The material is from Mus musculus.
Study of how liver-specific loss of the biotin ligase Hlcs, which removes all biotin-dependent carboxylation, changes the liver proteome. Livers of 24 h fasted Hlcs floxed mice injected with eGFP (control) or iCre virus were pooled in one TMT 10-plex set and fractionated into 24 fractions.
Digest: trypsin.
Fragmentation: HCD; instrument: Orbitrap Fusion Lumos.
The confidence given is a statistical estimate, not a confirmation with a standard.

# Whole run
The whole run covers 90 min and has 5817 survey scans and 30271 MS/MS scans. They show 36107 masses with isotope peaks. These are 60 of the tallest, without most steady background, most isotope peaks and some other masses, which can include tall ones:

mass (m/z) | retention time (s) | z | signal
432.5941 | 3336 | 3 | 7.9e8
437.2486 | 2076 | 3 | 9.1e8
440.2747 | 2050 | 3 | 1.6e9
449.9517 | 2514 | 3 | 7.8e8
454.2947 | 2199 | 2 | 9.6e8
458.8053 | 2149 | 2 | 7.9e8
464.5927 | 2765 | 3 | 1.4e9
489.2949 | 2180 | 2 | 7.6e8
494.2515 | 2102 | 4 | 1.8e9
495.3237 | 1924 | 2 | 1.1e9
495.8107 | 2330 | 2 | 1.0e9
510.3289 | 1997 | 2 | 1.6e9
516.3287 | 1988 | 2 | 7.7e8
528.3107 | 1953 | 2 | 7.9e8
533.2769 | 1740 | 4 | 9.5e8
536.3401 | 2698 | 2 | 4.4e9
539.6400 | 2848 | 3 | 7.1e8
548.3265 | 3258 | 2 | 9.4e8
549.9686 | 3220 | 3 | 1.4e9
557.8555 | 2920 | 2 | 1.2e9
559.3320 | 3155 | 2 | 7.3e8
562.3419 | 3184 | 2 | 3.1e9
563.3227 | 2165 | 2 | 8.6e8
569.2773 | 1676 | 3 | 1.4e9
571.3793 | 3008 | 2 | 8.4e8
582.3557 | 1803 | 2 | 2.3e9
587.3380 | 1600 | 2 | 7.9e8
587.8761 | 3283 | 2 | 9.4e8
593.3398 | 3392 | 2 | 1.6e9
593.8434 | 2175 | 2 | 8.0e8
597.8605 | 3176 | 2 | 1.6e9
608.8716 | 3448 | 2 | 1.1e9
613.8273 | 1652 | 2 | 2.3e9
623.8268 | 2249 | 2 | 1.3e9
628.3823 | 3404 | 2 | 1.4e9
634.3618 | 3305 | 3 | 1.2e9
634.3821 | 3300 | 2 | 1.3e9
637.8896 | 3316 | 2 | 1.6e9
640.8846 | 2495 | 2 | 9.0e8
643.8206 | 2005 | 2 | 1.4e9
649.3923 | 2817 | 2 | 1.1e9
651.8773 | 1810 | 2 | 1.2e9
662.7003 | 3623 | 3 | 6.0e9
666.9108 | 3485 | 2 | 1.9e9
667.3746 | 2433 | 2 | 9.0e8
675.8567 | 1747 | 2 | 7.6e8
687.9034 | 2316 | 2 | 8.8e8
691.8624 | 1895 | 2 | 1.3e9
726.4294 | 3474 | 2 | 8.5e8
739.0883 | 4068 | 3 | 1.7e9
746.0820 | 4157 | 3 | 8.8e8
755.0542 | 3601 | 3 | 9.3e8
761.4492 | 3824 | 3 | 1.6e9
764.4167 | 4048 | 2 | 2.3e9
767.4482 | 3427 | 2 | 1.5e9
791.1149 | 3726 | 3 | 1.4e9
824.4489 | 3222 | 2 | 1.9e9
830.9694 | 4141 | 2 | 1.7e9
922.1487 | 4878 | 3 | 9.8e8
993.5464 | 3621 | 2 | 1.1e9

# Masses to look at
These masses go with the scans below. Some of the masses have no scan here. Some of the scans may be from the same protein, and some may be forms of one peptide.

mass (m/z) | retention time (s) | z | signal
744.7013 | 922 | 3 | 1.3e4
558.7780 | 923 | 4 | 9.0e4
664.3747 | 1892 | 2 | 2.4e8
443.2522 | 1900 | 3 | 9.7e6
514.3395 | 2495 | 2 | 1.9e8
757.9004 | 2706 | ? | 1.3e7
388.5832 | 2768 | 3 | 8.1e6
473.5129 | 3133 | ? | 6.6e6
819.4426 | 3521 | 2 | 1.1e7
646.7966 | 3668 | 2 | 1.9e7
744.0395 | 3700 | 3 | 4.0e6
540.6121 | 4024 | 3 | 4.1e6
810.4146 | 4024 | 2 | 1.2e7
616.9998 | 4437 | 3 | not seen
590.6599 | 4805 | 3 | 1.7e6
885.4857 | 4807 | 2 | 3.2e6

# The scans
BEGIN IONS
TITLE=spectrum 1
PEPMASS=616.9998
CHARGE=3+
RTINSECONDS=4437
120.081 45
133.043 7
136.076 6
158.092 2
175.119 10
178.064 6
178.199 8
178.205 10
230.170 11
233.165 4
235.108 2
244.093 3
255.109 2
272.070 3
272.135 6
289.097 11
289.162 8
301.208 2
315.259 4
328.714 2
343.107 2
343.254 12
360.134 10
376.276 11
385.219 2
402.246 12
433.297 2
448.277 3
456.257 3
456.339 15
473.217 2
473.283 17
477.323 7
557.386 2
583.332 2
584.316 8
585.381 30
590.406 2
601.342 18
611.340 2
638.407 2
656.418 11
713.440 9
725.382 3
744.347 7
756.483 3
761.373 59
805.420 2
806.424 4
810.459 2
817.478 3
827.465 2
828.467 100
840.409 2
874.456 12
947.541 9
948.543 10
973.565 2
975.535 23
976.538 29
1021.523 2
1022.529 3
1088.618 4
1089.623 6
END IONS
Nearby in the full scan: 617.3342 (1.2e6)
Call: (tmt)-LLEAGDFIC(cam)QALNR (confidence 0.99)
From: Hydroxymethylglutaryl-CoA lyase, mitochondrial (Hmgcl, P38060)
Peak identities: imm. F = 120.081; imm. C(cam) = 133.043; y1-NH3 = 158.092; y1 = 175.119; cleaved tag = 230.170; internal-AGD = 244.093; y2-NH3 = 272.135; internal-C(cam)Q = 289.097; y2 = 289.162; a1 = 315.259; b1 = 343.254; internal-C(cam)QA = 360.134; y3-NH3 = 385.219; y3 = 402.246; y4-NH3 = 456.257; b2 = 456.339; internal-IC(cam)QA = 473.217; y4 = 473.283; a3 = 557.386; y5-NH3 = 584.316; b3 = 585.381; y5 = 601.342; b4-H2O = 638.407; b4 = 656.418; b5 = 713.440; y6-NH3 = 744.347; y6 = 761.373; b6-H2O = 810.459; b6 = 828.467; y7 = 874.456; a7 = 947.541; a7 13C = 948.543; b7 = 975.535; y8 = 1021.523; y8 13C = 1022.529; b8 = 1088.618

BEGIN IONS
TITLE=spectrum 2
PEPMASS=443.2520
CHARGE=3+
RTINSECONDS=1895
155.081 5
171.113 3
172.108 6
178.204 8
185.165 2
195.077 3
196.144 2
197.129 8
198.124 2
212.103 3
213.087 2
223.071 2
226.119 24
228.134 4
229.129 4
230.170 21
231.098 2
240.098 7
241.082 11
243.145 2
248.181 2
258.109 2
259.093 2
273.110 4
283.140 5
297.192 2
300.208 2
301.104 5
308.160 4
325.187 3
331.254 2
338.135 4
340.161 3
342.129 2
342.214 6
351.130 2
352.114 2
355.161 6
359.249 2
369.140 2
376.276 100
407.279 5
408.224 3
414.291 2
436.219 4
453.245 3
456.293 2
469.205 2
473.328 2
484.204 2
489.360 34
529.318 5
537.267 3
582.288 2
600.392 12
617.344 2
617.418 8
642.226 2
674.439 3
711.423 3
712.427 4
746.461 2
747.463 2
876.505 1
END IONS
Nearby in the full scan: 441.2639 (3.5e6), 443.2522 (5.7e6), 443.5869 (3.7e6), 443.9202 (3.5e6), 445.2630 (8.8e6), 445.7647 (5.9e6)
Call: LGGPQEEQIK(tmt) (confidence 0.99)
From: Transaldolase (Taldo1, Q93092)
Peak identities: internal-GP = 155.081; b2 = 171.113; internal-PQ-CO = 198.124; internal-GGP = 212.103; internal-PQ = 226.119; b3 = 228.134; cleaved tag = 230.170; internal-EE-CO = 231.098; internal-QE-H2O = 240.098; internal-EE-H2O = 241.082; internal-QE = 258.109; internal-EE = 259.093; internal-GPQ = 283.140; a4 = 297.192; b4 = 325.187; internal-GGPQ = 340.161; internal-PQE = 355.161; y1-NH3 = 359.249; y1 = 376.276; b5-NH3 = 436.219; b5 = 453.245; internal-PQEE = 484.204; y2 = 489.360; b6 = 582.288; y3-NH3 = 600.392; y3 = 617.418; y4 = 746.461

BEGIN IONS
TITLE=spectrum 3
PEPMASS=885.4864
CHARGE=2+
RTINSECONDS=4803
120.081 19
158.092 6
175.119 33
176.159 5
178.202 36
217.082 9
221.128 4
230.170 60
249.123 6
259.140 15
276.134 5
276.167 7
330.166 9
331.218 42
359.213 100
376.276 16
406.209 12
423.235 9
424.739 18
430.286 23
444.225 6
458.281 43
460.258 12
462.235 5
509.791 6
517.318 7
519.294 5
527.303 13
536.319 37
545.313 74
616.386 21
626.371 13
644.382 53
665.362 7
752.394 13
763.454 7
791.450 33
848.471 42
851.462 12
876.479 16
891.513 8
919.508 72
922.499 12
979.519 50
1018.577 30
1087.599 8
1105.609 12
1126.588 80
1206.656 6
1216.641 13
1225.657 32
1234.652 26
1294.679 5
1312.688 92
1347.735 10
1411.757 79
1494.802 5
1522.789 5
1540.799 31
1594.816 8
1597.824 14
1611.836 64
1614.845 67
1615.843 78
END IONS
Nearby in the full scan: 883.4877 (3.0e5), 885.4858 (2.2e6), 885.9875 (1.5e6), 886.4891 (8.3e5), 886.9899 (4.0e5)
Call: (tmt)-EVSVFGAVSELFTR (confidence 0.99)
From: Hydroxymethylglutaryl-CoA lyase, mitochondrial (Hmgcl, P38060)
Peak identities: imm. F = 120.081; y1-NH3 = 158.092; y1 = 175.119; internal-SE = 217.082; internal-FT-CO = 221.128; cleaved tag = 230.170; internal-FT = 249.123; y2-NH3 = 259.140; internal-FGA = 276.134; y2 = 276.167; internal-SEL = 330.166; a1 = 331.218; b1 = 359.213; y3-NH3 = 406.209; y3 = 423.235; a2 = 430.286; b2 = 458.281; a3 = 517.318; y4-NH3 = 519.294; b3-H2O = 527.303; y4 = 536.319; b3 = 545.313; a4 = 616.386; b4-H2O = 626.371; b4 = 644.382; y5 = 665.362; y6 = 752.394; a5 = 763.454; b5 = 791.450; b6 = 848.471; y7 = 851.462; prec-H2O(2+) = 876.479; a7 = 891.513; b7 = 919.508; y8 = 922.499; y9 = 979.519; b8 = 1018.577; b9-H2O = 1087.599; b9 = 1105.609; y10 = 1126.588; a10 = 1206.656; b10-H2O = 1216.641; y11 = 1225.657; b10 = 1234.652; y12-H2O = 1294.679; y12 = 1312.688; b11 = 1347.735; y13 = 1411.757; b12 = 1494.802

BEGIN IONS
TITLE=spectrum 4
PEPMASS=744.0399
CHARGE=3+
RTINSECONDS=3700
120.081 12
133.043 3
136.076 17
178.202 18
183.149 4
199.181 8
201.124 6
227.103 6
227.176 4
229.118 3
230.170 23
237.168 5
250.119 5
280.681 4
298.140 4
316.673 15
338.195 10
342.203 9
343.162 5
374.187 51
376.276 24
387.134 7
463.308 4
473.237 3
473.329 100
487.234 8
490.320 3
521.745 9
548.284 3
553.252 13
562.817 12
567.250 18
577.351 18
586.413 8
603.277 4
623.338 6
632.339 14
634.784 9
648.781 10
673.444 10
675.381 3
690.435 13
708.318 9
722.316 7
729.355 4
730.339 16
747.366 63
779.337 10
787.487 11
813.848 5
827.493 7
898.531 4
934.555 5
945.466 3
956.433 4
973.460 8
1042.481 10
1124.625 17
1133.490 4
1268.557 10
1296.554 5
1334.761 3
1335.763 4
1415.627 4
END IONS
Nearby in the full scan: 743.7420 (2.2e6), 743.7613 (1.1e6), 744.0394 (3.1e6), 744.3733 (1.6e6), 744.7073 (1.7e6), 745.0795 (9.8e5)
Call: (tmt)-RMDDPEC(cam)YFNSLPK(tmt) (confidence 0.99)
From: Kynurenine--oxoglutarate transaminase 3 (Kyat3, Q71RI9)
Peak identities: imm. F = 120.081; imm. C(cam) = 133.043; imm. Y = 136.076; internal-SL = 201.124; internal-PE = 227.103; cleaved tag = 230.170; y2(2+) = 237.168; b3(2+) = 316.673; b4(2+) = 374.187; y1 = 376.276; internal-PEC(cam) = 387.134; y2 = 473.329; b6(2+) = 487.234; b7(2+) = 567.250; y3 = 586.413; b3 = 632.339; b8(2+) = 648.781; y4 = 673.444; b9(2+) = 722.316; b4-H2O = 729.355; b4-NH3 = 730.339; b4 = 747.366; b10(2+) = 779.337; y5 = 787.487; b11-H2O(2+) = 813.848; y6 = 934.555; a6 = 945.466; b6-NH3 = 956.433; b6 = 973.460; b7 = 1133.490; a8 = 1268.557; b8 = 1296.554

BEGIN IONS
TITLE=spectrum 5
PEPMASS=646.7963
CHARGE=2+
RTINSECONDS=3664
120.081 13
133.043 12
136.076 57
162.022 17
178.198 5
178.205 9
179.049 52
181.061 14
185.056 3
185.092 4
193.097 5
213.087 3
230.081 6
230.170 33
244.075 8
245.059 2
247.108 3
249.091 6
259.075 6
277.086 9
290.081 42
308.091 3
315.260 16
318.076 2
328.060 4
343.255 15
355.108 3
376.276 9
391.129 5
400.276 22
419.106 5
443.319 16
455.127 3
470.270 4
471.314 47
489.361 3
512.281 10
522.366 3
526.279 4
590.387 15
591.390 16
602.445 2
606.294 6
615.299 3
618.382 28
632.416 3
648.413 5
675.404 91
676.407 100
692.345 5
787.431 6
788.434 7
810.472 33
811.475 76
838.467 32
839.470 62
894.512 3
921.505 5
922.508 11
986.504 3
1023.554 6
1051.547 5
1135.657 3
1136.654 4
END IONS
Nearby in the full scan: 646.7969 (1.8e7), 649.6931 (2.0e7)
Call: (tmt)-IGAFGYM(ox)EC(cam) (confidence 0.99)
From: Transforming protein RhoA (Rhoa, Q9QUI0)
Peak identities: imm. F = 120.081; imm. C(cam) = 133.043; imm. Y = 136.076; y1 = 179.049; cleaved tag = 230.170; internal-M(ox)E-CO = 249.091; internal-M(ox)E-H2O = 259.075; internal-M(ox)E = 277.086; y2-H2O = 290.081; y2 = 308.091; a1 = 315.260; b1 = 343.255; y3-CH4SO = 391.129; b2 = 400.276; a3 = 443.319; y3 = 455.127; b3 = 471.314; a4 = 590.387; b4 = 618.382; b5 = 675.404; a6 = 810.472; b6 = 838.467; b7-CH4SO = 921.505

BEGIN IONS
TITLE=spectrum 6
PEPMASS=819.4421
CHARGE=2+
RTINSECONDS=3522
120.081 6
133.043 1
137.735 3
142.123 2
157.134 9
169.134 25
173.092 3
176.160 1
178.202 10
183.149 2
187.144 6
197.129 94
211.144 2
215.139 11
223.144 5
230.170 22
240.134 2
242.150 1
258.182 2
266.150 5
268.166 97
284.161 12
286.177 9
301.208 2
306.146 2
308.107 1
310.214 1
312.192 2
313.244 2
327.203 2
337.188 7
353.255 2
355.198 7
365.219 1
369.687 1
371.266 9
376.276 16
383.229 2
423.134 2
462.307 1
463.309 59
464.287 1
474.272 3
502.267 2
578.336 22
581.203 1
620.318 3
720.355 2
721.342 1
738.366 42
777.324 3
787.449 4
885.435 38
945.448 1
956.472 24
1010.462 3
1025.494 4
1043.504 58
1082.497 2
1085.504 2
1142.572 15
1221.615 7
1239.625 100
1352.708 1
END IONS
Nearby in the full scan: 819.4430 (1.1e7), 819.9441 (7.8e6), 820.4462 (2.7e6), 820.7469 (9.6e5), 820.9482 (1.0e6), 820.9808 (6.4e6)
Call: LTAIPVSAFC(cam)DSK(tmt) (confidence 0.99)
From: Kynurenine--oxoglutarate transaminase 3 (Kyat3, Q71RI9)
Peak identities: imm. F = 120.081; imm. C(cam) = 133.043; internal-TA = 173.092; internal-IP-CO = 183.149; a2 = 187.144; b2-H2O = 197.129; internal-IP = 211.144; b2 = 215.139; cleaved tag = 230.170; a3 = 258.182; internal-PVS-H2O = 266.150; b3-H2O = 268.166; internal-PVS = 284.161; b3 = 286.177; internal-SAF = 306.146; internal-FC(cam) = 308.107; internal-IPV = 310.214; internal-PVSA = 355.198; y1 = 376.276; internal-TAIP = 383.229; internal-FC(cam)D = 423.134; y2 = 463.309; internal-PVSAF = 502.267; y3 = 578.336; y9(2+) = 620.318; y4-H2O = 720.355; y4-NH3 = 721.342; y4 = 738.366; y5 = 885.435; y6 = 956.472; y7-H2O = 1025.494; y7 = 1043.504; y8 = 1142.572; y9-H2O = 1221.615; y9 = 1239.625; y10 = 1352.708

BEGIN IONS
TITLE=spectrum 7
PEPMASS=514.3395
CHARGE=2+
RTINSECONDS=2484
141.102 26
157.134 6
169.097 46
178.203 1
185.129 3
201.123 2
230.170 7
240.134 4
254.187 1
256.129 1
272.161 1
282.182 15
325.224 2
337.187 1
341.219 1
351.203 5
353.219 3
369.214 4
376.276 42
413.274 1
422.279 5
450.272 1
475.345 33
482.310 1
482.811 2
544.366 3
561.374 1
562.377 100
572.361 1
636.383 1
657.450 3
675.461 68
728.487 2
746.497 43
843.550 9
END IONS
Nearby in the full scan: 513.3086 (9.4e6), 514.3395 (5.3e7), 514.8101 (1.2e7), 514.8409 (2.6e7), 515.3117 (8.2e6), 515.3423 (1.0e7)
Call: LAPALSVK(tmt) (confidence 0.99)
From: Transaldolase (Taldo1, Q93092)
Peak identities: internal-AP-CO = 141.102; a2 = 157.134; internal-AP = 169.097; b2 = 185.129; internal-LS = 201.123; cleaved tag = 230.170; internal-APA = 240.134; a3 = 254.187; internal-ALS = 272.161; b3 = 282.182; a4 = 325.224; b4 = 353.219; internal-PALS = 369.214; y1 = 376.276; y6-H2O(2+) = 413.274; y6(2+) = 422.279; y2 = 475.345; y3-H2O = 544.366; y3 = 562.377; y4-H2O = 657.450; y4 = 675.461; y5-H2O = 728.487; y5 = 746.497; y6 = 843.550

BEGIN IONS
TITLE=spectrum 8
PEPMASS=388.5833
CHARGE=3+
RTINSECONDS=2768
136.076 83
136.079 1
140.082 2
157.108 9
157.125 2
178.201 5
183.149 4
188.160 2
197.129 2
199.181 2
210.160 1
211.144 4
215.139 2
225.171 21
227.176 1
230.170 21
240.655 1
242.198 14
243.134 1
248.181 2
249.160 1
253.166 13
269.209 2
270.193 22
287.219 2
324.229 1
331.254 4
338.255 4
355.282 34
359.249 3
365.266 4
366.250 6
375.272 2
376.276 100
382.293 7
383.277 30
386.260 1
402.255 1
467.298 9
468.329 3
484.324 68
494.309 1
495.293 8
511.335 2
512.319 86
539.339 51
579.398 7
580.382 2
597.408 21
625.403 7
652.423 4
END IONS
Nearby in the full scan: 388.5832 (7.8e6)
Call: RLIELYK(tmt) (confidence 0.98)
From: Transaldolase (Taldo1, Q93092)
Peak identities: imm. Y = 136.076; internal-LI-CO = 199.181; internal-IE-CO = 215.139; internal-LI = 227.176; cleaved tag = 230.170; a2 = 242.198; internal-IE = 243.134; b2-NH3 = 253.166; b2 = 270.193; a3 = 355.282; y1-NH3 = 359.249; b3-H2O = 365.266; b3-NH3 = 366.250; y1 = 376.276; b3 = 383.277; a4 = 484.324; b4-H2O = 494.309; b4-NH3 = 495.293; b4 = 512.319; y2 = 539.339; a5 = 597.408; b5 = 625.403; y3 = 652.423

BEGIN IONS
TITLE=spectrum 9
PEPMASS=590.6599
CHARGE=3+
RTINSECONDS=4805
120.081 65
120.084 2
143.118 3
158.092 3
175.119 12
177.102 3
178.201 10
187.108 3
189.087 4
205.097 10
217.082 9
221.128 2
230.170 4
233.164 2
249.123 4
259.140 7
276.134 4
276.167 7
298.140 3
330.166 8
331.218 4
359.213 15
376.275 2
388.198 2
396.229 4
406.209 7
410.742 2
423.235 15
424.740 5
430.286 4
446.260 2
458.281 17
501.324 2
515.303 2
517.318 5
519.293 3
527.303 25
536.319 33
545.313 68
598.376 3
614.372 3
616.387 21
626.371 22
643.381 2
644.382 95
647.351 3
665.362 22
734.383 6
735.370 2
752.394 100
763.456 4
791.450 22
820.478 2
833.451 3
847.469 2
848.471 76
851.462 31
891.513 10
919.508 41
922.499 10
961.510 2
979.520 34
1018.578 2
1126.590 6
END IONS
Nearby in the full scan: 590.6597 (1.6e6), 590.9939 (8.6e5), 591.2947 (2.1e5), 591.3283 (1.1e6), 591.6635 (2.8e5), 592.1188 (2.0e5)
Same neutral mass as scan 3, in a different charge state and at about the same time. Recurring here: scan 3's y3, y4, y5, y6, y7, y8, y9 and y10.
Call: (tmt)-EVSVFGAVSELFTR (confidence 0.99)
From: Hydroxymethylglutaryl-CoA lyase, mitochondrial (Hmgcl, P38060)
Peak identities: imm. F = 120.081; y1-NH3 = 158.092; y1 = 175.119; internal-FG-CO = 177.102; internal-VS = 187.108; internal-SE-CO = 189.087; internal-FG = 205.097; internal-SE = 217.082; internal-FT-CO = 221.128; cleaved tag = 230.170; internal-FT = 249.123; y2-NH3 = 259.140; internal-FGA = 276.134; y2 = 276.167; internal-SEL = 330.166; a1 = 331.218; b1 = 359.213; y3-NH3 = 406.209; y3 = 423.235; a2 = 430.286; b2 = 458.281; a3 = 517.318; y4-NH3 = 519.293; b3-H2O = 527.303; y4 = 536.319; b3 = 545.313; a4 = 616.387; b4-H2O = 626.371; b4 = 644.382; y5-H2O = 647.351; y5 = 665.362; y6-H2O = 734.383; y6-NH3 = 735.370; y6 = 752.394; a5 = 763.456; b5 = 791.450; a6 = 820.478; y7-H2O = 833.451; b6 = 848.471; y7 = 851.462; a7 = 891.513; b7 = 919.508; y8 = 922.499; y9-H2O = 961.510; y9 = 979.520; b8 = 1018.578; y10 = 1126.590

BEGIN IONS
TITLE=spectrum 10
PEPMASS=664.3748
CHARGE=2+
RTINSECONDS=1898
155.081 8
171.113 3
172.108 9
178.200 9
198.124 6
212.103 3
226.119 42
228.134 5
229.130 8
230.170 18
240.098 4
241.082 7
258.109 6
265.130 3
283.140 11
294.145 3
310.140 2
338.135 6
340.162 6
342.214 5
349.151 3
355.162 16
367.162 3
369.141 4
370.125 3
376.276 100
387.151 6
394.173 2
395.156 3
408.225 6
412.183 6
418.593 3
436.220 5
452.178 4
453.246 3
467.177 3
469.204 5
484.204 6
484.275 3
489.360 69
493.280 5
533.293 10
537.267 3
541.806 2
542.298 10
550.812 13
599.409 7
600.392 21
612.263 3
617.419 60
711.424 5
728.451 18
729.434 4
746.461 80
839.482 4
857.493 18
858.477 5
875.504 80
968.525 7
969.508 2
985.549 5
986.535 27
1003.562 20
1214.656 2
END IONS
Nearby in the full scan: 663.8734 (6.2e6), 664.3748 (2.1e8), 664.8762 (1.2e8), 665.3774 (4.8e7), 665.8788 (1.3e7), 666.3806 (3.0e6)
The same neutral mass as scan 2, in a different charge state and at about the same time. The peaks in common include that scan's b2, b3, b5, y1, y2, y3 and y4.
Call: LGGPQEEQIK(tmt) (confidence 0.99)
From: Transaldolase (Taldo1, Q93092)
Peak identities: internal-GP = 155.081; b2 = 171.113; internal-PQ-CO = 198.124; internal-GGP = 212.103; internal-PQ = 226.119; b3 = 228.134; cleaved tag = 230.170; internal-QE-H2O = 240.098; internal-QE = 258.109; internal-GPQ = 283.140; internal-GGPQ = 340.162; internal-PQE = 355.162; internal-QEE-H2O = 369.141; y1 = 376.276; internal-QEE = 387.151; internal-GPQE = 412.183; b5-NH3 = 436.220; b5 = 453.246; internal-PQEE = 484.204; y2 = 489.360; y6-H2O(2+) = 493.280; y7-H2O(2+) = 541.806; y7-NH3(2+) = 542.298; y7(2+) = 550.812; y3-H2O = 599.409; y3-NH3 = 600.392; internal-PQEEQ = 612.263; y3 = 617.419; y4-H2O = 728.451; y4-NH3 = 729.434; y4 = 746.461; y5-H2O = 857.493; y5-NH3 = 858.477; y5 = 875.504; y6-H2O = 985.549; y6-NH3 = 986.535; y6 = 1003.562; y9 = 1214.656

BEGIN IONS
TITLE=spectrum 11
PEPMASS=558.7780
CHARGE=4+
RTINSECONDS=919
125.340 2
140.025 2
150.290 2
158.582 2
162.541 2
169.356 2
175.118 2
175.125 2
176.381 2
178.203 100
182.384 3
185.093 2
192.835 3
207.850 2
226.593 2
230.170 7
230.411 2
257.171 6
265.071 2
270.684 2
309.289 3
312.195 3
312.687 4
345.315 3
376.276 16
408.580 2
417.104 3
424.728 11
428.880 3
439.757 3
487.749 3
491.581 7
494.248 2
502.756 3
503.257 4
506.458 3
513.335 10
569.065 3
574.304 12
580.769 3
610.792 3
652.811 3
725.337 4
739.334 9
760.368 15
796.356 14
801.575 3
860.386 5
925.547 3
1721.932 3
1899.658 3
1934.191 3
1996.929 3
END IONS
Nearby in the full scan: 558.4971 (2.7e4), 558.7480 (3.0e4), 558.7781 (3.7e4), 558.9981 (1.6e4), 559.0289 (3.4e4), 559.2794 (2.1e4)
Call: (tmt)-TQDADERDSTENQHK(tmt) (confidence 0.99)
From: Ubiquitin carboxyl-terminal hydrolase 8 (Usp8, Q80U87)
Peak identities: cleaved tag = 230.170; y2(2+) = 257.171; y3-NH3(2+) = 312.687; y1 = 376.276; y10(3+) = 491.581; y2 = 513.335; b3 = 574.304; b8(2+) = 580.769; b11(2+) = 739.334; b5 = 760.368; b12(2+) = 796.356; b13(2+) = 860.386

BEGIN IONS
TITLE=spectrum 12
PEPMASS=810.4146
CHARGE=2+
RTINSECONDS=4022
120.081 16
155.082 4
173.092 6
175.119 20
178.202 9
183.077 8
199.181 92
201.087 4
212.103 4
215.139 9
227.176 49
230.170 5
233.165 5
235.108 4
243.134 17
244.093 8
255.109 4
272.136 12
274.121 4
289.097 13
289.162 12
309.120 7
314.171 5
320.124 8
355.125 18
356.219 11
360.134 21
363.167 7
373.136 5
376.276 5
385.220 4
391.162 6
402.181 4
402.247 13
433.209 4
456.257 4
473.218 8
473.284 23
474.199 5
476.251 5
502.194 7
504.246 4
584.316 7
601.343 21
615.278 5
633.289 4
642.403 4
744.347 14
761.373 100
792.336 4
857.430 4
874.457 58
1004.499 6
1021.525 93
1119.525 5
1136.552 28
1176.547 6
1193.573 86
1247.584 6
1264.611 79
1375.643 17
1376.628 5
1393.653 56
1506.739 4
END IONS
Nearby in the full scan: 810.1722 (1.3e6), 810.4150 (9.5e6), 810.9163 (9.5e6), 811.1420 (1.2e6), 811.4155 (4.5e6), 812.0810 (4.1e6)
Compared with scan 1, this peptide measures about 229.16 Da lighter. The peaks in common include scan 1's y1, y2, y3, y4, y5, y6, y7 and y8. Shifted by that mass: that scan's b2 to 227.176, b3 to 356.219.
Call: LLEAGDFIC(cam)QALNR (confidence 0.99)
From: Hydroxymethylglutaryl-CoA lyase, mitochondrial (Hmgcl, P38060)
Peak identities: imm. F = 120.081; internal-EA-CO = 173.092; y1 = 175.119; internal-EA-H2O = 183.077; a2 = 199.181; internal-EA = 201.087; internal-LE-CO = 215.139; b2 = 227.176; internal-LE = 243.134; internal-AGD = 244.093; y2-NH3 = 272.136; internal-IC(cam) = 274.121; internal-C(cam)Q = 289.097; y2 = 289.162; internal-LEA = 314.171; internal-GDF = 320.124; b3 = 356.219; internal-C(cam)QA = 360.134; internal-EAGD = 373.136; y3-NH3 = 385.220; internal-AGDF = 391.162; internal-IC(cam)Q = 402.181; y3 = 402.247; internal-GDFI = 433.209; y4-NH3 = 456.257; internal-IC(cam)QA = 473.218; y4 = 473.284; y5-NH3 = 584.316; y5 = 601.343; y6-NH3 = 744.347; y6 = 761.373; y7-NH3 = 857.430; y7 = 874.457; y8-NH3 = 1004.499; y8 = 1021.525; y9-NH3 = 1119.525; y9 = 1136.552; y10-NH3 = 1176.547; y10 = 1193.573; y11-NH3 = 1247.584; y11 = 1264.611; y12-H2O = 1375.643; y12-NH3 = 1376.628; y12 = 1393.653; y13 = 1506.739

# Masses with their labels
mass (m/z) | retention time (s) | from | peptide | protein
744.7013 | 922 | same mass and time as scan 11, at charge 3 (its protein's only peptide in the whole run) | (tmt)-TQDADERDSTENQHK(tmt) | Usp8 (rests on one peptide)
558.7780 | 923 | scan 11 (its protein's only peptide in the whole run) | (tmt)-TQDADERDSTENQHK(tmt) | Usp8 (rests on one peptide)
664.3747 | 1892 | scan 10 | LGGPQEEQIK(tmt) | Taldo1
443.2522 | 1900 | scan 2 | LGGPQEEQIK(tmt) | Taldo1
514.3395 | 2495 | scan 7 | LAPALSVK(tmt) | Taldo1
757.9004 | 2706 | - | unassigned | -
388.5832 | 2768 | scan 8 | RLIELYK(tmt) | Taldo1
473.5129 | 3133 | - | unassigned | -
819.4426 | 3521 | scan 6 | LTAIPVSAFC(cam)DSK(tmt) | Kyat3
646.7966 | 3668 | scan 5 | (tmt)-IGAFGYM(ox)EC(cam) | Rhoa
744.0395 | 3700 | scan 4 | (tmt)-RMDDPEC(cam)YFNSLPK(tmt) | Kyat3
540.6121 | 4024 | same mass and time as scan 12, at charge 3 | LLEAGDFIC(cam)QALNR | Hmgcl
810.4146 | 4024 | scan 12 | LLEAGDFIC(cam)QALNR | Hmgcl
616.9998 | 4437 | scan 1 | (tmt)-LLEAGDFIC(cam)QALNR | Hmgcl
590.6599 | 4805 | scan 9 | (tmt)-EVSVFGAVSELFTR | Hmgcl
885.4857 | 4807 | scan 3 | (tmt)-EVSVFGAVSELFTR | Hmgcl

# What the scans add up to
- Scans 1, 3, 9 and 12: 2 peptides of Hydroxymethylglutaryl-CoA lyase, mitochondrial (Hmgcl, P38060). These scans cover residues 123-136 and 299-312 of its 325 residues.
- Scans 2, 7, 8 and 10: 3 peptides of Transaldolase (Taldo1, Q93092). These scans cover residues 72-81, 124-130 and 270-277 of its 337 residues.
- Scans 4 and 6: 2 peptides of Kynurenine--oxoglutarate transaminase 3 (Kyat3, Q71RI9). These scans cover residues 332-345 and 408-420 of its 455 residues.